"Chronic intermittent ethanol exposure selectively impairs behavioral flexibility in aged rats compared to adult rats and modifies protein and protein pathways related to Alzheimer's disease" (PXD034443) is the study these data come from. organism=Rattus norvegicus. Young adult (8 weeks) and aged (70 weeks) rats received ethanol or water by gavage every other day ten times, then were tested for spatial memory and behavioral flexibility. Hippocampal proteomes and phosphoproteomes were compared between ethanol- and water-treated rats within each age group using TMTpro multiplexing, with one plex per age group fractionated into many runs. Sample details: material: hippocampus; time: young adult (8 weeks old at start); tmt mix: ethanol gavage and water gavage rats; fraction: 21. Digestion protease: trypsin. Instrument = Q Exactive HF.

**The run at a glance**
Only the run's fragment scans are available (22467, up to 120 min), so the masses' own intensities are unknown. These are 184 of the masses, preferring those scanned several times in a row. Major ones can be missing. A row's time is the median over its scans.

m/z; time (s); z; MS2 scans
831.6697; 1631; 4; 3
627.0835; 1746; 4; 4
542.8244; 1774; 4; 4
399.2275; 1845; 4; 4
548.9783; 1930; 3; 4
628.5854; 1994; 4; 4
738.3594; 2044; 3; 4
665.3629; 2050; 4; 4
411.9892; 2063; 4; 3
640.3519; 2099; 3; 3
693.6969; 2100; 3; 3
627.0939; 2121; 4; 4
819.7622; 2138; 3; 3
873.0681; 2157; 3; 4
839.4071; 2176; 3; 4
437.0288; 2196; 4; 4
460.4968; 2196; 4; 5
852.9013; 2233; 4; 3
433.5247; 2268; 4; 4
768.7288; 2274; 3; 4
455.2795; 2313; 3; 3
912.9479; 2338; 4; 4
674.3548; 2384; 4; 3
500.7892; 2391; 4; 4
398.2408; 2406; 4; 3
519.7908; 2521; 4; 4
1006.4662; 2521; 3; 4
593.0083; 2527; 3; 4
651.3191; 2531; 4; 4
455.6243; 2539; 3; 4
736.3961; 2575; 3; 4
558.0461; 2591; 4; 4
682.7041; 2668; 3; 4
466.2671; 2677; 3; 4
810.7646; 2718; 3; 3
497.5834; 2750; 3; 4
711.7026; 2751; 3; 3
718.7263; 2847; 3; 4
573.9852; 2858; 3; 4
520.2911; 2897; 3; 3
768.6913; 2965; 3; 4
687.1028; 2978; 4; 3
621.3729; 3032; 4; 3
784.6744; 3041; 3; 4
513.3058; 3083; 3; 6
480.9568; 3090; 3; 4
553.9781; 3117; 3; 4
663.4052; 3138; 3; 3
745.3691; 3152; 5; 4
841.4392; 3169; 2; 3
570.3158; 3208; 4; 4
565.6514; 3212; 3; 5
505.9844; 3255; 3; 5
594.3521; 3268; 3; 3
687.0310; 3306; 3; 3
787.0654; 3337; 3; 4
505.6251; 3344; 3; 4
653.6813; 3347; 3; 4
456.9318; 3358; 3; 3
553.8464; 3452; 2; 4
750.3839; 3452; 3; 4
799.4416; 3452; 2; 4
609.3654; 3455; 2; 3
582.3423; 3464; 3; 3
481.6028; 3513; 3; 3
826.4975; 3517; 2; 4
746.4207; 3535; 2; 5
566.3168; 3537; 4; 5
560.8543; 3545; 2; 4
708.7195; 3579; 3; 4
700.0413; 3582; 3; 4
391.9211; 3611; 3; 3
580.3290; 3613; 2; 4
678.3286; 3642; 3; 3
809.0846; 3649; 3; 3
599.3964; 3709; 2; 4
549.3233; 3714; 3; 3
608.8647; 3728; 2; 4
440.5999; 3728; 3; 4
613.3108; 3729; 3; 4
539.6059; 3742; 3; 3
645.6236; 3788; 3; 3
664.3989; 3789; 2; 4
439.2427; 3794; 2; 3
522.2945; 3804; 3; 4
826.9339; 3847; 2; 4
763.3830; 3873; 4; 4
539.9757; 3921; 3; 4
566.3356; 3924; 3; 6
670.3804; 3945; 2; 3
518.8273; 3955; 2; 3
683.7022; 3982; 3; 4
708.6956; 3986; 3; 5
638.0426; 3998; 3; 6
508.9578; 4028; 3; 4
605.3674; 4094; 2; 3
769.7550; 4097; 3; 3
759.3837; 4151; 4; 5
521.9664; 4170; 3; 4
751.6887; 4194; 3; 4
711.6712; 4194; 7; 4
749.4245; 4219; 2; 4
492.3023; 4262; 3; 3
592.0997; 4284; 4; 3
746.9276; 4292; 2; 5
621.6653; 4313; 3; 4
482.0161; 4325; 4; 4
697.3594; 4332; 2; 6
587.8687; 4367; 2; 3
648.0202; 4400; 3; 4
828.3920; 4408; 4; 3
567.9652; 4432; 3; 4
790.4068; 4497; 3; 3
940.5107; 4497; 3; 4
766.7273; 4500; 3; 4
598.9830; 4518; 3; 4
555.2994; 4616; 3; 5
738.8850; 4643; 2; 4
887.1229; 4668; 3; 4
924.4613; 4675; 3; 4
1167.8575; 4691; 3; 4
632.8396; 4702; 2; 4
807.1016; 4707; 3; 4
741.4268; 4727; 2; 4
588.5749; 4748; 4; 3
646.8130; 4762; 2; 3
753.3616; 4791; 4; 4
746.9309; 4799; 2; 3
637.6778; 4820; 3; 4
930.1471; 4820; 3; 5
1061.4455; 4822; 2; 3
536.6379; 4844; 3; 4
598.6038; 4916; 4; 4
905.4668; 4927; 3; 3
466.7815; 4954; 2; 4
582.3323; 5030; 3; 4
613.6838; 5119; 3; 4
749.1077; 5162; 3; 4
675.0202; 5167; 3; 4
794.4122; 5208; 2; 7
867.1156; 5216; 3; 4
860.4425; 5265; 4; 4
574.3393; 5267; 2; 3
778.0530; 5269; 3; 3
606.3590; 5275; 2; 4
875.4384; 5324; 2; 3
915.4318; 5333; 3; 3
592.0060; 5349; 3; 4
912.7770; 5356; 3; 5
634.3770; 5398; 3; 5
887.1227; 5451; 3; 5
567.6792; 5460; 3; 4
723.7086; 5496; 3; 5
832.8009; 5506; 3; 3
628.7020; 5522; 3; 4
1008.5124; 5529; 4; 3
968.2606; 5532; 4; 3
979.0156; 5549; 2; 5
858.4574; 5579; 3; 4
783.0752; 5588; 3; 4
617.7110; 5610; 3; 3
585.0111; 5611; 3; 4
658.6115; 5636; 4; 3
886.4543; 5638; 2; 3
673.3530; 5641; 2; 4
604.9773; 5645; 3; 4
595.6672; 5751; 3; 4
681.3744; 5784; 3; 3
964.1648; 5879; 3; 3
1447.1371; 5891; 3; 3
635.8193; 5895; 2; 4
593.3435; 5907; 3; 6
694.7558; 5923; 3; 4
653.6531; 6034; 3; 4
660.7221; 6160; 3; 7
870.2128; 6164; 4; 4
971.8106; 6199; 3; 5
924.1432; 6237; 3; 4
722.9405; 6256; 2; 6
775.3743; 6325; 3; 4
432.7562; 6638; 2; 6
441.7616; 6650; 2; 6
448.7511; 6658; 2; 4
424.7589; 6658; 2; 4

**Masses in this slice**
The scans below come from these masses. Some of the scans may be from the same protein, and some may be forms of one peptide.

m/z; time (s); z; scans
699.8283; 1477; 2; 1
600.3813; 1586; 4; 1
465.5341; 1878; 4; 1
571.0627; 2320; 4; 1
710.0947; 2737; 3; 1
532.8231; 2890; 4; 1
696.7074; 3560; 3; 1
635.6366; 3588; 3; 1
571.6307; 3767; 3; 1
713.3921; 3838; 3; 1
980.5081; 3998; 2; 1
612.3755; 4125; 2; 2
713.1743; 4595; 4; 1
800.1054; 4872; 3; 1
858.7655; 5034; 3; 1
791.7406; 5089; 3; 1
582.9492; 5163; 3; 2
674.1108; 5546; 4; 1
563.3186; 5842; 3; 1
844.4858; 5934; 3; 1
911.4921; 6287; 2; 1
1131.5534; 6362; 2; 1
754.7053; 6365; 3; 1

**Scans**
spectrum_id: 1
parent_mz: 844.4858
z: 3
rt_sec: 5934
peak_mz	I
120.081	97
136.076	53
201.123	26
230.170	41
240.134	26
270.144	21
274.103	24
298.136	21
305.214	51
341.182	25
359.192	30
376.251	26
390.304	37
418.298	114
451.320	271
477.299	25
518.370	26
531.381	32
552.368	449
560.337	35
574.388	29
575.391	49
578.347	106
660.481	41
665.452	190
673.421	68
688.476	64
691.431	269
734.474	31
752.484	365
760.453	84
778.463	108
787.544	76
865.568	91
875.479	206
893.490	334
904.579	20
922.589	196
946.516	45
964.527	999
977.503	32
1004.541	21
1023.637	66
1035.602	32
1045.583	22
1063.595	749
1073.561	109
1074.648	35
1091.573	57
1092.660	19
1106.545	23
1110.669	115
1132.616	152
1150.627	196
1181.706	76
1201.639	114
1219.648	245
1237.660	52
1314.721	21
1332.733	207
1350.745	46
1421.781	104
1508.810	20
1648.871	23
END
Best candidate: (+304.21)-ATTLSN(+0.98)AVSSLASTGLSLTK(+304.21) (near certain)
Ion assignments: b7 (964.527); b8 (1063.595); y2 (552.368); y4 (752.484); b6 (893.490); y1 (451.320); b4 (691.431); b10-18 (1219.648); b11-18 (1332.733); b6-18 (875.479); b9 (1150.627); y6 (922.589); y3 (665.452); b9-18 (1132.616); y8 (1110.669); b5 (778.463); b3 (578.347); b12 (1421.781); y5 (865.568); b5-18 (760.453); y9 (1181.706); b4-18 (673.421); y7 (1023.637); b10 (1237.660); whole tag (305.214); b11 (1350.745); b7-18 (946.516); b3-18 (560.337); a8 (1035.602); y4-18 (734.474); internal-SSLA (359.192); b1 (376.251); internal-LS (201.123); b2 (477.299); internal-SN(+0.98)A (274.103); b15-18 (1648.871); b8-18 (1045.583); b13 (1508.810); y6-18 (904.579); y8-18 (1092.660)

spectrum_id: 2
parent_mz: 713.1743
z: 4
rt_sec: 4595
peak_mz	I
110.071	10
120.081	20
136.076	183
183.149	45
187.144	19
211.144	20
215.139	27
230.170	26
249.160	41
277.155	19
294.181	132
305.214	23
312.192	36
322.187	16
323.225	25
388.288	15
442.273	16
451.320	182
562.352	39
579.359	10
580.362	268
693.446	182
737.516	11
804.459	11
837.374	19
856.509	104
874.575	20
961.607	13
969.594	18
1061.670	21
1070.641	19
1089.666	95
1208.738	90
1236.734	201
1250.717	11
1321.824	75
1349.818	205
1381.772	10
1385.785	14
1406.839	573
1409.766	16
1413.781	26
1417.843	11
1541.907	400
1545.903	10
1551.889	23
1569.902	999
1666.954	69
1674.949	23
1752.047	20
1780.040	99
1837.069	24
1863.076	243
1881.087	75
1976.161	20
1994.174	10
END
Best candidate: (+304.21)-K(+304.21)HSQFIGYPITLYLEK(+304.21) (near certain)
Ion assignments: b8 (1569.902); b7 (1406.839); a8 (1541.907); y2 (580.362); b11-18 (1863.076); b6 (1349.818); b5 (1236.734); immonium Y (136.076); y3 (693.446); y1 (451.320); internal-PIT-18 (294.181); y4 (856.509); b10 (1780.040); b4 (1089.666); a5 (1208.738); a6 (1321.824); b11 (1881.087); b9 (1666.954); internal-PI-28 (183.149); internal-LY-28 (249.160); y2-18 (562.352); internal-PIT (312.192); internal-IT (215.139); b8-18 (1551.889); whole tag (305.214); a4 (1061.670); internal-PI (211.144); a10 (1752.047); immonium F (120.081); b12-18 (1976.161); b2 (874.575); internal-LY (277.155); y6 (1070.641); internal-IT-28 (187.144); y5 (969.594); b3 (961.607); b1 (737.516); b12 (1994.174); immonium H (110.071)

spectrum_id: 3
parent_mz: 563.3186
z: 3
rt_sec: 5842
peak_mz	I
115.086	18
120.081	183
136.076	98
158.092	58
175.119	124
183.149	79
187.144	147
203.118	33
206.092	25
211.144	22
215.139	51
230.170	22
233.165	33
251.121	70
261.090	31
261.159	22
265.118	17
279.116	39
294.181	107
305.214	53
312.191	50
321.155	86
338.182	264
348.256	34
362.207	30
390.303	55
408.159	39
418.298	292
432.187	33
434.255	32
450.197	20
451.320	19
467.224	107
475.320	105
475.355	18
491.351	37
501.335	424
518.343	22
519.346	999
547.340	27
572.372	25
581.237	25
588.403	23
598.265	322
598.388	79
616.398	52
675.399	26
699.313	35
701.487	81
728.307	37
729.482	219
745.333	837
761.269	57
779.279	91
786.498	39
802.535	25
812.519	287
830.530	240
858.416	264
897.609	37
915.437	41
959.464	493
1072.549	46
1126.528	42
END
Best candidate: (+304.21)-LTPITIFMEYR (near certain)
Ion assignments: b2 (519.346); y5 (745.333); y7 (959.464); b2-18 (501.335); y4 (598.265); b1 (418.298); b5-18 (812.519); y6 (858.416); y2 (338.182); b5 (830.530); b4 (729.482); immonium F (120.081); internal-IT-28 (187.144); y1 (175.119); y3 (467.224); internal-TPI-18 (294.181); immonium Y (136.076); y2-17 (321.155); a4 (701.487); internal-PI-28 (183.149); b3-18 (598.388); internal-FM-28 (251.121); y1-17 (158.092); a1 (390.303); whole tag (305.214); b3 (616.398); internal-IT (215.139); internal-TPI (312.191); y8 (1072.549); internal-FME (408.159); internal-FM (279.116); y5-17 (728.307); a2 (491.351); internal-IF-28 (233.165); internal-ME (261.090); internal-TIF (362.207); y4-17 (581.237); a5 (802.535); a3 (588.403); internal-PI (211.144); internal-IF (261.159); y3-17 (450.197)

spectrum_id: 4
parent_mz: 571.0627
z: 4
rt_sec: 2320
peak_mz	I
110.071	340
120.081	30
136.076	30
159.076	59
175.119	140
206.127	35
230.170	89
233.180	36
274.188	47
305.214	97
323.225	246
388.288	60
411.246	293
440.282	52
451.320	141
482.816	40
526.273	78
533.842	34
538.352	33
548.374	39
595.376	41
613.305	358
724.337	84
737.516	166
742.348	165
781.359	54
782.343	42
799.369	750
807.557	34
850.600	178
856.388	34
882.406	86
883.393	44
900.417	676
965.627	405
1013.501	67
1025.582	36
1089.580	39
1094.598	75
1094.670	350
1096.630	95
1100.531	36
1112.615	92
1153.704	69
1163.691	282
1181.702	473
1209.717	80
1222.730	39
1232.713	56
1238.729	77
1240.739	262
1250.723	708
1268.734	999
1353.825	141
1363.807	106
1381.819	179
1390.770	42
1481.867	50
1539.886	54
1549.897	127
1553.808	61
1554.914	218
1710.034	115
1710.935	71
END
Best candidate: (+304.21)-K(+304.21)IDESSLTGESDHVR (near certain)
Ion assignments: b6 (1268.734); y7 (799.369); b6-18 (1250.723); y8 (900.417); b5 (1181.702); b3 (965.627); y5 (613.305); b4 (1094.670); immonium H (110.071); y3 (411.246); b5-18 (1163.691); a6 (1240.739); b7 (1381.819); b2 (850.600); b1 (737.516); y6 (742.348); a7 (1353.825); y1 (175.119); b7-18 (1363.807); whole tag (305.214); y8-18 (882.406); y6-18 (724.337); y4 (526.273); a5 (1153.704); y9 (1013.501); internal-TG (159.076); y7-18 (781.359); b9 (1539.886); y2 (274.188); y8-17 (883.393); y7-17 (782.343); y10 (1100.531); y3^2 (206.127)

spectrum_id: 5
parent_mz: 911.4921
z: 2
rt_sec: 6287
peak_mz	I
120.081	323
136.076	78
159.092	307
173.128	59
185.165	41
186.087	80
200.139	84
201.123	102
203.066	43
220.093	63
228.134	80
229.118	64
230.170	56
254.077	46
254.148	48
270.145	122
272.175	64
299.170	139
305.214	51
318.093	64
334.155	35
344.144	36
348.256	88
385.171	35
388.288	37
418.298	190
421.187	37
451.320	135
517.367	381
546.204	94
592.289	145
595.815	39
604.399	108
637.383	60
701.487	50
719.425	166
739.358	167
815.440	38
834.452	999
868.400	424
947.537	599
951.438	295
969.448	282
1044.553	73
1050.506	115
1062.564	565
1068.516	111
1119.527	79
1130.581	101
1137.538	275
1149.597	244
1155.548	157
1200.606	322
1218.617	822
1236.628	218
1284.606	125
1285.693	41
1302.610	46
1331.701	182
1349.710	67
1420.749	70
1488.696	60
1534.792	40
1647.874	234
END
Best candidate: (+304.21)-LVSDDLDSSLANLVG (near certain)
Ion assignments: b5 (834.452); b9-18 (1218.617); b6 (947.537); b7 (1062.564); b2 (517.367); b8 (1149.597); b13 (1647.874); b9 (1236.628); b1 (418.298); b10-18 (1331.701); b4 (719.425); internal-LAN (299.170); b3 (604.399); internal-SL (201.123); internal-NL-28 (200.139); internal-NL (228.134); internal-AN (186.087); b7-18 (1044.553); b11 (1420.749); b10 (1349.710); internal-DL (229.118); internal-SDD (318.093); internal-SL-28 (173.128); whole tag (305.214); internal-SD (203.066); b12 (1534.792); internal-DDL (344.144)

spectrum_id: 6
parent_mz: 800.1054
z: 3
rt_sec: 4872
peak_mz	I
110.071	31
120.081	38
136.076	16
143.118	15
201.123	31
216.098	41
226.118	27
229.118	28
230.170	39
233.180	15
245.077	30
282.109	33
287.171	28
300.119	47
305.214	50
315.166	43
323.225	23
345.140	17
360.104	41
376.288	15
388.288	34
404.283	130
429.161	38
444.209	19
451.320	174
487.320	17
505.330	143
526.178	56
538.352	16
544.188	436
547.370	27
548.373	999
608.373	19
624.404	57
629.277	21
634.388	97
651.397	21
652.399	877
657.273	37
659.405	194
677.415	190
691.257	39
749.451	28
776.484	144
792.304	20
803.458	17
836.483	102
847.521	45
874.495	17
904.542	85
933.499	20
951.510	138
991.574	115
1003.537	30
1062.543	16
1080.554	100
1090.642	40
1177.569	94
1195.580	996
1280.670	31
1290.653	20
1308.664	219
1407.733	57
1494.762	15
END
Best candidate: (+304.21)-VTFPSDEDIVSGAVEPK(+304.21) (near certain)
Ion assignments: y2 (548.373); b8 (1195.580); b3 (652.399); internal-PSDED (544.188); b9 (1308.664); y3-18 (659.405); y3 (677.415); y1 (451.320); y4 (776.484); b2 (505.330); b6 (951.510); b1 (404.283); y7 (991.574); b5 (836.483); b7 (1080.554); b3-18 (634.388); b8-18 (1177.569); y6 (904.542); a3 (624.404); b10 (1407.733); whole tag (305.214); internal-PSD (300.119); y5 (847.521); internal-VSGA (315.166); internal-SGA (216.098); internal-DED (360.104); y8 (1090.642); internal-PSDE (429.161); immonium F (120.081); internal-PSDEDI (657.273); internal-PSD-18 (282.109); internal-DI-28 (201.123); a9 (1280.670); internal-DE (245.077); internal-DI (229.118); b4 (749.451); b6-18 (933.499); b9-18 (1290.653); b2-18 (487.320); b7-18 (1062.543); a1 (376.288); b11 (1494.762)

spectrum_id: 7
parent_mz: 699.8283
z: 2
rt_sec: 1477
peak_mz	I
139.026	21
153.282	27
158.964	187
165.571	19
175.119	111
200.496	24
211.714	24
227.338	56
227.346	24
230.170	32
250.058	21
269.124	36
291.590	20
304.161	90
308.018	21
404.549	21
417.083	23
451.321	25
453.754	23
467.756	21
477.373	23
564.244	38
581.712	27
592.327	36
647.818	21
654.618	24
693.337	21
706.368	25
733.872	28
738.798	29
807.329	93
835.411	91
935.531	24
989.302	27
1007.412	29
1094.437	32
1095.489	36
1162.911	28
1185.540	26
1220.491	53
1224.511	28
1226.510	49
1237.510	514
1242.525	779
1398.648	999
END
Best candidate: (+304.21)-SAEGGEMEER (very likely)
Ion assignments: parent (1398.648); y1 (175.119); y7 (807.329); b6 (835.411); y2 (304.161); y4 (564.244); b3 (592.327); b8 (1095.489); y9 (1007.412); b5 (706.368)

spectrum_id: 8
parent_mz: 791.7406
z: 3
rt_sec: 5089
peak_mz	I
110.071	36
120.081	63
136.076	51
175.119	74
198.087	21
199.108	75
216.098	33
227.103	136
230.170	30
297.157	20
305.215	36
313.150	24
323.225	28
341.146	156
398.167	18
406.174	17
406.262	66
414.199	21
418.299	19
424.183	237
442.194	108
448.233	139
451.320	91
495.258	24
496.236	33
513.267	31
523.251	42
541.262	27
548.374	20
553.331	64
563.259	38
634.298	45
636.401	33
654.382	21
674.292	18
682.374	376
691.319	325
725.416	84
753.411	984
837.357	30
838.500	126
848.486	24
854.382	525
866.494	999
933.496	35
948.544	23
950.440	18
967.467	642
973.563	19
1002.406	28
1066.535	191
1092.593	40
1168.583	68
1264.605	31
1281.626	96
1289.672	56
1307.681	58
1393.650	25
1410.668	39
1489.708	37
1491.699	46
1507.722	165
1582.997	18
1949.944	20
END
Best candidate: (+304.21)-TFEAIPENTVIYGADC(+57.02)LR (near certain)
Ion assignments: b5 (866.494); b4 (753.411); y8 (967.467); y7 (854.382); b3 (682.374); y6 (691.319); y9 (1066.535); y13 (1507.722); internal-PEN (341.146); y3 (448.233); internal-PE (227.103); a5 (838.500); internal-PENT (442.194); y11 (1281.626); a4 (725.416); internal-PE-28 (199.108); y1 (175.119); b1 (406.262); b2 (553.331); immonium F (120.081); b9 (1307.681); b9-18 (1289.672); immonium Y (136.076); y5 (634.298); b7 (1092.593); y12 (1410.668); y4 (563.259); y13-18 (1489.708); whole tag (305.215); internal-NT (216.098); y11-17 (1264.605); y7-17 (837.357); internal-PENTV (541.262); y12-17 (1393.650); b5-18 (848.486); internal-NT-18 (198.087); a3 (654.382); y17-18 (1949.944); y8-17 (950.440); y6-17 (674.292)

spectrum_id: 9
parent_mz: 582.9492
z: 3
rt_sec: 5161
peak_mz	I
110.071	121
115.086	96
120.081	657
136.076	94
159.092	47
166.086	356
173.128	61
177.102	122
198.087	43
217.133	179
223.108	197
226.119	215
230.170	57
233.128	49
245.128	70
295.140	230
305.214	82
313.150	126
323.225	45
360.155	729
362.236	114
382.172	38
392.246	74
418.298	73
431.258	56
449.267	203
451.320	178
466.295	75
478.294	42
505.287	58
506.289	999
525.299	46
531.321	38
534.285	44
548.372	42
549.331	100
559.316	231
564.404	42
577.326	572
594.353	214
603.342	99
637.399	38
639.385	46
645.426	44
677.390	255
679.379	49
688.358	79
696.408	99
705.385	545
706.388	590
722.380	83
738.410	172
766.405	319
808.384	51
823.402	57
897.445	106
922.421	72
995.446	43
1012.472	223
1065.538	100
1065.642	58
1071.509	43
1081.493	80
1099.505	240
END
Best candidate: (+304.21)-SNPYMDSPQSIGF (near certain)
Ion assignments: b2 (506.289); immonium F (120.081); y1 (166.086); b4 (766.405); b7 (1099.505); internal-SPQ-18 (295.140); b6 (1012.472); y2 (223.108); a4 (738.410); internal-SPQ (313.150); b5 (897.445); b3 (603.342); immonium Y (136.076); whole tag (305.214); b7-18 (1081.493); b1 (392.246); a7 (1071.509); b6-17 (995.446); a2 (478.294); y10^3 (382.172)

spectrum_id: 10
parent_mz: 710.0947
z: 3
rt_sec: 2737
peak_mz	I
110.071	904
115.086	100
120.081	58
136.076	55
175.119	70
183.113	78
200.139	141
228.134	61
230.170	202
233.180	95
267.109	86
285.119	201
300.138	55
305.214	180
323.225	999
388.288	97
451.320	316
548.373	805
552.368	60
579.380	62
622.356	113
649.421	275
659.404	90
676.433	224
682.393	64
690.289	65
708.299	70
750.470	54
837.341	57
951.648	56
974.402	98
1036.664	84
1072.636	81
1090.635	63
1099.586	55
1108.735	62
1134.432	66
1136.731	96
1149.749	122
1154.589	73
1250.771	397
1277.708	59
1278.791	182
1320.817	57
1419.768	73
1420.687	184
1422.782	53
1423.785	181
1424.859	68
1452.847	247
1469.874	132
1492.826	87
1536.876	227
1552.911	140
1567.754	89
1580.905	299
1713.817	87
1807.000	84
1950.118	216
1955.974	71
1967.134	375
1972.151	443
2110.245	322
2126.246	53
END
Best candidate: (+304.21)-K(+304.21)LTGGSNWQPK(+304.21) (very likely)
Ion assignments: y2 (548.373); y1 (451.320); b9 (1580.905); b8 (1452.847); y3 (676.433); whole tag (305.214); a9 (1552.911); y3-17 (659.404); a8 (1424.859); b3 (951.648)

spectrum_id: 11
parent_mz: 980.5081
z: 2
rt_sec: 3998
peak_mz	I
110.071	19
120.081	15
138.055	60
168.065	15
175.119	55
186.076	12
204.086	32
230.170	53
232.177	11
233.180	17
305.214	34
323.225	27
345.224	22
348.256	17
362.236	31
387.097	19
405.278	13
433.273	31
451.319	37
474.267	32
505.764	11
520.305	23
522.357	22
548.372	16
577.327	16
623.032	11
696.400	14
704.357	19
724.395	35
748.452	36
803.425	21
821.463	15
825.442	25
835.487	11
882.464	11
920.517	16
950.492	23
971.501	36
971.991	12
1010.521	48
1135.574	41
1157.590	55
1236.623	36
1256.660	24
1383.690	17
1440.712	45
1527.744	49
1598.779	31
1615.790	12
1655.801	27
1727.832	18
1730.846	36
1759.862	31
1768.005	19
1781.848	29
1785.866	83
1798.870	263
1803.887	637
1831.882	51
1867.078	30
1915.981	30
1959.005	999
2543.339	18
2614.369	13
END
Best candidate: (+304.21)-GASGFTGQFVTEEVAR (near certain)
Ion assignments: b9 (1157.590); y1 (175.119); y14 (1527.744); b8 (1010.521); y13 (1440.712); y10 (1135.574); parent-18^2 (971.501); y11 (1236.623); b5 (724.395); whole tag (305.214); y4 (474.267); y15 (1598.779); b2 (433.273); b1 (362.236); b6 (825.442); b10 (1256.660); b3 (520.305); y8 (950.492); y3 (345.224); y7 (803.425); y6 (704.357); y12 (1383.690); b4 (577.327); immonium F (120.081); a5 (696.400); a2 (405.278); parent-17^2 (971.991); b13 (1615.790); b7 (882.464)

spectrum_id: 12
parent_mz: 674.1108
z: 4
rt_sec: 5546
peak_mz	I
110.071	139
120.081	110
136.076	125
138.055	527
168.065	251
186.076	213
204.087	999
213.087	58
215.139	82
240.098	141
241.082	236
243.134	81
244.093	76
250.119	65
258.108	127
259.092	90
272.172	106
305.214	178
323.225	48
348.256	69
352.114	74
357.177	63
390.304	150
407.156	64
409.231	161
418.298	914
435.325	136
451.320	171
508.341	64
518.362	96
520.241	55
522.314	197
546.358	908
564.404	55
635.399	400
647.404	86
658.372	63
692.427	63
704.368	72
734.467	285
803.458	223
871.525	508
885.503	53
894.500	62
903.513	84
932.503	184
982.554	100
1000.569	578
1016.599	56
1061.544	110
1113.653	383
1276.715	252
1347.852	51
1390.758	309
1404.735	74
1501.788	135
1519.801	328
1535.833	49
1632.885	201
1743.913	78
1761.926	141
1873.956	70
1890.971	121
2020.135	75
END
Best candidate: (+304.21)-LQEQEELENYIEHVLLHRP (near certain)
Ion assignments: b1 (418.298); b2 (546.358); y8 (1000.569); y7 (871.525); y5 (635.399); y9 (1113.653); y12 (1519.801); y11 (1390.758); y6 (734.467); y10 (1276.715); internal-EE-18 (241.082); b4 (803.458); y13 (1632.885); y4 (522.314); b5 (932.503); whole tag (305.214); y3 (409.231); a1 (390.304); internal-QE-18 (240.098); y14 (1761.926); immonium H (110.071); y12-18 (1501.788); internal-QE (258.108); immonium Y (136.076); y15 (1890.971); b6 (1061.544); y2 (272.172); y8-18 (982.554); a2 (518.362); internal-EE (259.092); a3 (647.404); internal-EL-28 (215.139); internal-EL (243.134); y14-18 (1743.913); internal-EN (244.093); y15-17 (1873.956); internal-ENY (407.156); internal-LEN (357.177); b3-17 (658.372); internal-LENY (520.241)

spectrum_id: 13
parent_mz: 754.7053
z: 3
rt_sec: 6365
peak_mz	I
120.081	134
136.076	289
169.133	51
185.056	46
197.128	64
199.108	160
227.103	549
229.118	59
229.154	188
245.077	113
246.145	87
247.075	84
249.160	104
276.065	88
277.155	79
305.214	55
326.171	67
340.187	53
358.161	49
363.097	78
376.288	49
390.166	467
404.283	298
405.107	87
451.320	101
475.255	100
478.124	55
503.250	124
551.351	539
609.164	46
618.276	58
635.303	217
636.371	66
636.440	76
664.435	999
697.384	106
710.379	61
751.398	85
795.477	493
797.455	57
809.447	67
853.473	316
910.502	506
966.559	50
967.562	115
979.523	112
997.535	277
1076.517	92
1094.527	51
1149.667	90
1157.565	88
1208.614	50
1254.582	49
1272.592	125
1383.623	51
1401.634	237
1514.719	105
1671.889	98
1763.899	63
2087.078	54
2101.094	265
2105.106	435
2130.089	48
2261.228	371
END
Best candidate: (+304.21)-VFIMDSC(+57.02)DELIPEYLN (near certain)
Ion assignments: b3 (664.435); internal-PE (227.103); b2 (551.351); b5 (910.502); b4 (795.477); internal-PEY (390.166); b1 (404.283); immonium Y (136.076); b6 (997.535); b9 (1401.634); y5 (635.303); internal-PE-28 (199.108); immonium F (120.081); b8 (1272.592); internal-IPEY (503.250); internal-DE (245.077); b6-18 (979.523); b10 (1514.719); internal-YL-28 (249.160); internal-C(+57.02)D (276.065); b7 (1157.565); internal-C(+57.02)DE (405.107); y2 (246.145); internal-MD (247.075); internal-YL (277.155); internal-DSC(+57.02) (363.097); a3 (636.440); y2-17 (229.118); y5-17 (618.276); whole tag (305.214); internal-DSC(+57.02)D (478.124); internal-IPE (340.187); b9-18 (1383.623); a1 (376.288); b8-18 (1254.582); internal-DEL (358.161)

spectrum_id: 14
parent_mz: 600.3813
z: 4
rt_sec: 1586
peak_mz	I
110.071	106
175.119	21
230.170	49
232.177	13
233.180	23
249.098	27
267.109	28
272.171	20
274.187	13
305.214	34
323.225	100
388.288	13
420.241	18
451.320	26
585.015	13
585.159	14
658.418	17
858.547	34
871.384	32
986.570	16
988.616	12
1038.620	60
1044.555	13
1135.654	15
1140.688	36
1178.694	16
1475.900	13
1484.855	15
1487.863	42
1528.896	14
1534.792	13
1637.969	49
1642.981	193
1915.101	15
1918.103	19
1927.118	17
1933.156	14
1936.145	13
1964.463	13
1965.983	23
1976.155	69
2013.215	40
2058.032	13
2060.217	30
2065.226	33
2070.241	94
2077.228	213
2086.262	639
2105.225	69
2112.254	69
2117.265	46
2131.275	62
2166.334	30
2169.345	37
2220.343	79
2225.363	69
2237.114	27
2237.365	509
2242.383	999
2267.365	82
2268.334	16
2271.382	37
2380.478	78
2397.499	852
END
Best candidate: (+304.21)-QK(+304.21)ENK(+304.21)PGK(+304.21)PR (very likely)
Ion assignments: y5 (858.547); whole tag (305.214); y1 (175.119); y2 (272.171)

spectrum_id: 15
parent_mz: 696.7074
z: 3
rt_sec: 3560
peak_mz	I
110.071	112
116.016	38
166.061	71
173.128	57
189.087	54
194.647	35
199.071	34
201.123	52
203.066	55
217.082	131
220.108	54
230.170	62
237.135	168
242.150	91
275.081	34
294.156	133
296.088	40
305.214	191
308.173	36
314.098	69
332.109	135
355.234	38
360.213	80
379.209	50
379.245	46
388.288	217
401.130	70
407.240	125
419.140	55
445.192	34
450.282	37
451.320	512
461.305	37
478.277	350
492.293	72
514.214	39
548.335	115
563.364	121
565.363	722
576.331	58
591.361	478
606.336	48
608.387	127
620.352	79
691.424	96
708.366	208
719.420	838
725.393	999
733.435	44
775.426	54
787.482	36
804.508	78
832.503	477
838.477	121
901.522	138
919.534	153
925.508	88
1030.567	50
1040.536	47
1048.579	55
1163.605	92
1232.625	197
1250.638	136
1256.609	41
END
Best candidate: VHGLALQISEDSLC(+57.02)NK(+304.21) (near certain)
Ion assignments: y3 (725.393); b7 (719.420); y2 (565.363); y1 (451.320); b6 (591.361); b8 (832.503); b5 (478.277); y3-17 (708.366); b12-18 (1232.625); whole tag (305.214); b2 (237.135); b9 (919.534); b9-18 (901.522); b12 (1250.638); internal-SED (332.109); b3 (294.156); internal-SE (217.082); b4 (407.240); y4 (838.477); a6 (563.364); y2-17 (548.335); immonium H (110.071); a7 (691.424); b11 (1163.605); internal-LQ (242.150); y5 (925.508); b7^2 (360.213); a8 (804.508); internal-SED-18 (314.098); internal-IS-28 (173.128); b10 (1048.579); internal-DS (203.066); internal-SEDS (419.140); internal-SE-28 (189.087); internal-IS (201.123); b10-18 (1030.567); internal-HGLA (379.209); y6 (1040.536); a4 (379.245); y8 (1256.609); internal-LQI (355.234); a5 (450.282); internal-HGL (308.173); internal-C(+57.02)N (275.081); internal-ISED (445.192); internal-SE-18 (199.071)

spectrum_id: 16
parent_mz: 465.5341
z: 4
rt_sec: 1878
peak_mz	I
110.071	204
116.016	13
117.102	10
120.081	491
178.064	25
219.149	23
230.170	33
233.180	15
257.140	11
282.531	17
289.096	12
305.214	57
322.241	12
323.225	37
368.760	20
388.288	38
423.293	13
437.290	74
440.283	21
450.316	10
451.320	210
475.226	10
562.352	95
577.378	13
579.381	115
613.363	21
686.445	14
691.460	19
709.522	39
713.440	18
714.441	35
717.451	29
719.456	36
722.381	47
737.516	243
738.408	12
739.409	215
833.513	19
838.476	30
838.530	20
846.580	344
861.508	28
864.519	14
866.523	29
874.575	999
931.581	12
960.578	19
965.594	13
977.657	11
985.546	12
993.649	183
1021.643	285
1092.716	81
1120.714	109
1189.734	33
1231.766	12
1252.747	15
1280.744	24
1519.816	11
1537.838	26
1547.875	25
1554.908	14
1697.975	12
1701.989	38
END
Best candidate: (+304.21)-K(+304.21)HFVC(+57.02)QK(+304.21) (near certain)
Ion assignments: b2 (874.575); immonium F (120.081); a2 (846.580); b3 (1021.643); b1 (737.516); y3 (739.409); y1 (451.320); immonium H (110.071); a3 (993.649); y2 (579.381); b4 (1120.714); y2-17 (562.352); a4 (1092.716); whole tag (305.214); y3-17 (722.381); a1 (709.522); y4 (838.476); b5 (1280.744); a5 (1252.747); internal-C(+57.02)Q (289.096); y5 (985.546)

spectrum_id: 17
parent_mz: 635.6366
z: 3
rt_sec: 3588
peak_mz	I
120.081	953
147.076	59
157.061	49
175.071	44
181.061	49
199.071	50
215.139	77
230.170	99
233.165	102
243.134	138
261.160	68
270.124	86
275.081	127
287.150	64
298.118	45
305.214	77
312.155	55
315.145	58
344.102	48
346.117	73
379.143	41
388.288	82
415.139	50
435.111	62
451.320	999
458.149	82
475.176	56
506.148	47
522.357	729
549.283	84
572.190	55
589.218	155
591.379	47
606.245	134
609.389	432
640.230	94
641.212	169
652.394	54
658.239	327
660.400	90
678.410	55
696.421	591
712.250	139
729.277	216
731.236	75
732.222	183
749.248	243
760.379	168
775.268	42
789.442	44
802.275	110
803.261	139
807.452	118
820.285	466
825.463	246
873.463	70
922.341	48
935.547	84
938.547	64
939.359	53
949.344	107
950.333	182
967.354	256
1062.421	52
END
Best candidate: QWC(+57.02)NC(+57.02)AFLESSAK(+304.21) (near certain)
Ion assignments: y1 (451.320); immonium F (120.081); y2 (522.357); y4 (696.421); b6 (820.285); y3 (609.389); b7 (967.354); y5 (825.463); b5 (749.248); b5-17 (732.222); b7-17 (950.333); b4 (589.218); b6-17 (803.261); internal-LE (243.134); internal-C(+57.02)N (275.081); y5-18 (807.452); b6-18 (802.275); b7-18 (949.344); internal-FL-28 (233.165); b3-17 (458.149); whole tag (305.214); internal-LE-28 (215.139); b5-18 (731.236); internal-NC(+57.02)A (346.117); internal-FL (261.160); a2 (287.150); y6 (938.547); internal-C(+57.02)NC(+57.02) (435.111); internal-SS-28 (147.076); b2 (315.145); b3 (475.176); y4-18 (678.410); b4-17 (572.190); a7 (939.359); b8-18 (1062.421); internal-SS-18 (157.061); internal-C(+57.02)NC(+57.02)A (506.148); y3-18 (591.379); b2-17 (298.118); internal-SS (175.071); internal-C(+57.02)AF (379.143)

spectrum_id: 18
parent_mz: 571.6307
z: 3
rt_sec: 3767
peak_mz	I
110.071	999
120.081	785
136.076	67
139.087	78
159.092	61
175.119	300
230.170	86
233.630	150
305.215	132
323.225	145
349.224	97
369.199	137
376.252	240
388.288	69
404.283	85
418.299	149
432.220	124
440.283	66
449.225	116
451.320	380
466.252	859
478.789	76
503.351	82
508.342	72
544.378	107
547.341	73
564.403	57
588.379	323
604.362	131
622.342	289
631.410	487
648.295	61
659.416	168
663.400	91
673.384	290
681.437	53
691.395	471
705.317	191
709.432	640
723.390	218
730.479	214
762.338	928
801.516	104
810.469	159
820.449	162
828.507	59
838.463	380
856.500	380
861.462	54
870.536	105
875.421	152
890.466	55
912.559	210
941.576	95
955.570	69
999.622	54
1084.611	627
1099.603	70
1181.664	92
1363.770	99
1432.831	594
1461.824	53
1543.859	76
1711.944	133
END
Best candidate: (+304.21)-LEGSFLGGSEAGER (near certain)
Ion assignments: y8 (762.338); immonium F (120.081); b4 (691.395); b5 (838.463); y1 (175.119); b4-18 (673.384); y7 (705.317); b5-18 (820.449); a5 (810.469); y9 (875.421); b1 (418.299); whole tag (305.215); b3 (604.362); y4 (432.220); a4 (663.400); b2 (547.341); y6 (648.295)

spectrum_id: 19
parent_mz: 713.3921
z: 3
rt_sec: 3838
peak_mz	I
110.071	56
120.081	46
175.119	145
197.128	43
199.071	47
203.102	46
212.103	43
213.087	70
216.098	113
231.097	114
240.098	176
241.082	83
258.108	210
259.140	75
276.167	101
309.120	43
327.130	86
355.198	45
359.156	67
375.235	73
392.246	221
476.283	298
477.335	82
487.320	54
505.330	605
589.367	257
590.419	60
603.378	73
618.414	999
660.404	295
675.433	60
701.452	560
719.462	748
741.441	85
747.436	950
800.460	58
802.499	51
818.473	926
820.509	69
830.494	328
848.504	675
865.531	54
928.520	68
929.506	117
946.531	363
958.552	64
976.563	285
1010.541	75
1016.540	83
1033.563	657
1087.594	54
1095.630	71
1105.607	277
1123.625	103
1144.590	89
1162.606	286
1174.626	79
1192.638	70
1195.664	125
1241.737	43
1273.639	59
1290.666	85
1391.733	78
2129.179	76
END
Best candidate: (+304.21)-SILTEQESQASAITVTR (near certain)
Ion assignments: b3 (618.414); y7 (747.436); y8 (818.473); b4 (719.462); b5 (848.504); y10 (1033.563); b2 (505.330); b4-18 (701.452); y9 (946.531); b5-18 (830.494); y4 (476.283); y6 (660.404); y11 (1162.606); b6 (976.563); b7 (1105.607); y5 (589.367); b1 (392.246); internal-EQ (258.108); internal-EQ-18 (240.098); y1 (175.119); y9-17 (929.506); internal-TE (231.097); internal-SQ (216.098); y2 (276.167); y11-18 (1144.590); y12 (1290.666); y10-17 (1016.540); a2 (477.335); b8-18 (1174.626); b10 (1391.733); y2-17 (259.140); y3 (375.235); internal-TE-18 (213.087); b8 (1192.638); a5 (820.509); y9-18 (928.520); internal-TEQ (359.156); b6-18 (958.552); a3 (590.419); y12-17 (1273.639); y8-18 (800.460); b7-18 (1087.594); b2-18 (487.320); internal-TE-28 (203.102)

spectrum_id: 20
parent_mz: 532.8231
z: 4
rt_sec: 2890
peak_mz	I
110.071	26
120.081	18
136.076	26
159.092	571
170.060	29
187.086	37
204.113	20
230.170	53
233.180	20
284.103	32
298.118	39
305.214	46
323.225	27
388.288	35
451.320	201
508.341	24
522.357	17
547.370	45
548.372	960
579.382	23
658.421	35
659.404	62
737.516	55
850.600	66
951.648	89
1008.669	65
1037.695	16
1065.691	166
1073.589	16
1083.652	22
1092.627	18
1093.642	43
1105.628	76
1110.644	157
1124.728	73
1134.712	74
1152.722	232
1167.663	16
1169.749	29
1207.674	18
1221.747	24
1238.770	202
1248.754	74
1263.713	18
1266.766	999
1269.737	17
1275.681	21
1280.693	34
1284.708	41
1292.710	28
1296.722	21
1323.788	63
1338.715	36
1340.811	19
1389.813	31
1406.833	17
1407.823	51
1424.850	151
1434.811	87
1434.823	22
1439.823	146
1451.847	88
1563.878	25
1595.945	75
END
The same neutral mass as scan 10, in a different charge state, but 3 min later. Recurring here: that scan's b3, y1 and y2.
Best candidate: (+304.21)-K(+304.21)LTGGSNWQPK(+304.21) (near certain)
Ion assignments: b7 (1266.766); y2 (548.372); immonium W (159.092); b6 (1152.722); a7 (1238.770); y1 (451.320); b5 (1065.691); b3 (951.648); b6-18 (1134.712); b7-18 (1248.754); a6 (1124.728); b2 (850.600); b4 (1008.669); y3-17 (659.404); b1 (737.516); whole tag (305.214); y3-18 (658.421); b9-17 (1563.878); b8-18 (1434.823); a5 (1037.695)

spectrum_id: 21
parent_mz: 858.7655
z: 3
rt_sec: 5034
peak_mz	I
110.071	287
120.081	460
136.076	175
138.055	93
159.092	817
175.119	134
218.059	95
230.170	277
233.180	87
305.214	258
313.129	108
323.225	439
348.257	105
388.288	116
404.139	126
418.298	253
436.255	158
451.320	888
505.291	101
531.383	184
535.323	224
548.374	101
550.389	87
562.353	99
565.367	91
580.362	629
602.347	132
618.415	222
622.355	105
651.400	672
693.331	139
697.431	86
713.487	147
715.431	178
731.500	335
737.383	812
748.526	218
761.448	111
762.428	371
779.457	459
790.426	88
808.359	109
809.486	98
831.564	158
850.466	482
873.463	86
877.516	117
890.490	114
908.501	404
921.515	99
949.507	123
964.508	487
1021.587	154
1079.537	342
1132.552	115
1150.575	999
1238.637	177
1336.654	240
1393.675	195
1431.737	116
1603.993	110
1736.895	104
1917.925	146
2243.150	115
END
Best candidate: (+304.21)-MVSDINN(+0.98)AWGC(+57.02)LEQAEK(+304.21) (near certain)
Ion assignments: b8 (1150.575); y1 (451.320); immonium W (159.092); b4 (737.383); y3 (651.400); y2 (580.362); b6 (964.508); b5 (850.466); y4 (779.457); y5 (908.501); y4-17 (762.428); b7 (1079.537); whole tag (305.214); b9 (1336.654); b2 (535.323); b10 (1393.675); y8 (1238.637); b1 (436.255); y6 (1021.587); internal-WGC(+57.02) (404.139); y5-18 (890.490); y4-18 (761.448); b3 (622.355); y2-18 (562.353); internal-GC(+57.02) (218.059)

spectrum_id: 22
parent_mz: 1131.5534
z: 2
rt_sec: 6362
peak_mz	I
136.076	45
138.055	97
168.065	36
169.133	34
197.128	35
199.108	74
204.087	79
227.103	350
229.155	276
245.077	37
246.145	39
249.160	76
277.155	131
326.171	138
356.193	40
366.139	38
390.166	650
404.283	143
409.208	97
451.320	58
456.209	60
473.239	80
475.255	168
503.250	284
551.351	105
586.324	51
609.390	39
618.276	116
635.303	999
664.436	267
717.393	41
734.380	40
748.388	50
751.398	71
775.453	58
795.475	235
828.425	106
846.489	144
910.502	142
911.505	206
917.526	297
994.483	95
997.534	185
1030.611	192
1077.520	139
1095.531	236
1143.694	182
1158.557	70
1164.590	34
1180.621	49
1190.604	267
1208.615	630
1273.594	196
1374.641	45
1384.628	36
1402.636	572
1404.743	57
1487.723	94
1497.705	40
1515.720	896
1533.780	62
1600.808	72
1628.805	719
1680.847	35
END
Same neutral mass as scan 13, at another charge and at about the same time. Recurring here: that scan's b1, b2, b3, b4, b5, b6, y2 and y5.
Best candidate: (+304.21)-VFIMDSC(+57.02)DELIPEYLN (near certain)
Ion assignments: y5 (635.303); internal-PEY (390.166); internal-IPEY (503.250); b3 (664.436); b4 (795.475); b6 (997.534); b1 (404.283); b5 (910.502); y5-17 (618.276); b2 (551.351); y3 (409.208); y6 (748.388); immonium Y (136.076); y2 (246.145)

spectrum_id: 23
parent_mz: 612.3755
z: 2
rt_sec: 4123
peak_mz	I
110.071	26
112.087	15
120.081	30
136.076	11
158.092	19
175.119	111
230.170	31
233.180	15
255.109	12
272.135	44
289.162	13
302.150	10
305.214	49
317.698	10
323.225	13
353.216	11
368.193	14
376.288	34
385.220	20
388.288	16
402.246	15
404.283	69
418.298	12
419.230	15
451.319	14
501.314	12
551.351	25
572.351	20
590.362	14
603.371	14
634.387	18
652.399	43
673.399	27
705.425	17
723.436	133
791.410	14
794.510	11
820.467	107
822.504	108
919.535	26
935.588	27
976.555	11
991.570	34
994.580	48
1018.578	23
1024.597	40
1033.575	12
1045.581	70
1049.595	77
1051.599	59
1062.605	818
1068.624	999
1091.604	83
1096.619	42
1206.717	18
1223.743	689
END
Best candidate: (+304.21)-VFTAVLNR (near certain)
Ion assignments: parent (1223.743); b4 (723.436); y1 (175.119); b5 (822.504); y7 (820.467); b1 (404.283); whole tag (305.214); y2-17 (272.135); b3 (652.399); a1 (376.288); immonium F (120.081); y6 (673.399); b6 (935.588); b2 (551.351); y3-17 (385.220); y5 (572.351); y1-17 (158.092); b3-18 (634.387); b4-18 (705.425); immonium R-17 (112.087); y3 (402.246); internal-FTAV (419.230); parent-18^2 (603.371); y2 (289.162); y4 (501.314); a5 (794.510)

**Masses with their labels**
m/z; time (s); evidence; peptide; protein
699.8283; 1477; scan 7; (+304.21)-SAEGGEMEER; Atp2b3
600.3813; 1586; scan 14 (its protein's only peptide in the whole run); (+304.21)-QK(+304.21)ENK(+304.21)PGK(+304.21)PR; a variant or close relative of Chd4 (rests on one peptide)
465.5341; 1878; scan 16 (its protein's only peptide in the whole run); (+304.21)-K(+304.21)HFVC(+57.02)QK(+304.21); Pip4k2b (rests on one peptide)
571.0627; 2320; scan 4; (+304.21)-K(+304.21)IDESSLTGESDHVR; Atp2b3
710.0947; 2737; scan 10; (+304.21)-K(+304.21)LTGGSNWQPK(+304.21); Picalm
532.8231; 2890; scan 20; (+304.21)-K(+304.21)LTGGSNWQPK(+304.21); Picalm
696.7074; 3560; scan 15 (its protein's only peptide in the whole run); VHGLALQISEDSLC(+57.02)NK(+304.21); Mthfd1l (rests on one peptide)
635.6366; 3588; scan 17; QWC(+57.02)NC(+57.02)AFLESSAK(+304.21); Rap1a
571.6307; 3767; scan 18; (+304.21)-LEGSFLGGSEAGER; Vgf
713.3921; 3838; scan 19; (+304.21)-SILTEQESQASAITVTR; Rhot1
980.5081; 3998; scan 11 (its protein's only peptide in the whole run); (+304.21)-GASGFTGQFVTEEVAR; Sccpdh (rests on one peptide)
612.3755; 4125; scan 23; (+304.21)-VFTAVLNR; Rhot1
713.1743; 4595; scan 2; (+304.21)-K(+304.21)HSQFIGYPITLYLEK(+304.21); Hsp90ab1
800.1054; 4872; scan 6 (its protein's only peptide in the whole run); (+304.21)-VTFPSDEDIVSGAVEPK(+304.21); Ppp1r37 (rests on one peptide)
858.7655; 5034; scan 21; (+304.21)-MVSDINN(+0.98)AWGC(+57.02)LEQAEK(+304.21); Actn1
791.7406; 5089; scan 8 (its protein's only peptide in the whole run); (+304.21)-TFEAIPENTVIYGADC(+57.02)LR; Dctn6 (rests on one peptide)
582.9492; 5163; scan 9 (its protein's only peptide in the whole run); (+304.21)-SNPYMDSPQSIGF; Pcmt1 (rests on one peptide)
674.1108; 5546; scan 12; (+304.21)-LQEQEELENYIEHVLLHRP; Vgf
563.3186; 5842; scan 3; (+304.21)-LTPITIFMEYR; Itgav
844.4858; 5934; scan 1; (+304.21)-ATTLSN(+0.98)AVSSLASTGLSLTK(+304.21); Picalm
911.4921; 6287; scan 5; (+304.21)-LVSDDLDSSLANLVG; Picalm
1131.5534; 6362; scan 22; (+304.21)-VFIMDSC(+57.02)DELIPEYLN; Hsp90ab1
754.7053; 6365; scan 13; (+304.21)-VFIMDSC(+57.02)DELIPEYLN; Hsp90ab1

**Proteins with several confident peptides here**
- Scans 1, 5, 10 and 20: 3 peptides of Phosphatidylinositol-binding clathrin assembly protein (Picalm, O55012). These scans cover residues 299-318, 523-537 and 559-569 of its 640 residues.
- Scans 2, 13 and 22: 2 peptides of Heat shock protein HSP 90-beta (Hsp90ab1, P34058). These scans cover residues 204-219 and 360-375 of its 724 residues.
- Scans 4 and 7: 2 peptides of Plasma membrane calcium-transporting ATPase 3 (Atp2b3, Q64568). These scans cover residues 238-252 and 336-345 of its 1258 residues.
- Scans 12 and 18: 2 peptides of Neurosecretory protein VGF (Vgf, P20156). These scans cover residues 285-298 and 599-617 of its 617 residues.
- Scans 19 and 23: 2 peptides of Ras homolog gene family member T1 (Rhot1, A0A0G2K777). These scans cover residues 400-416 and 659-666 of its 752 residues.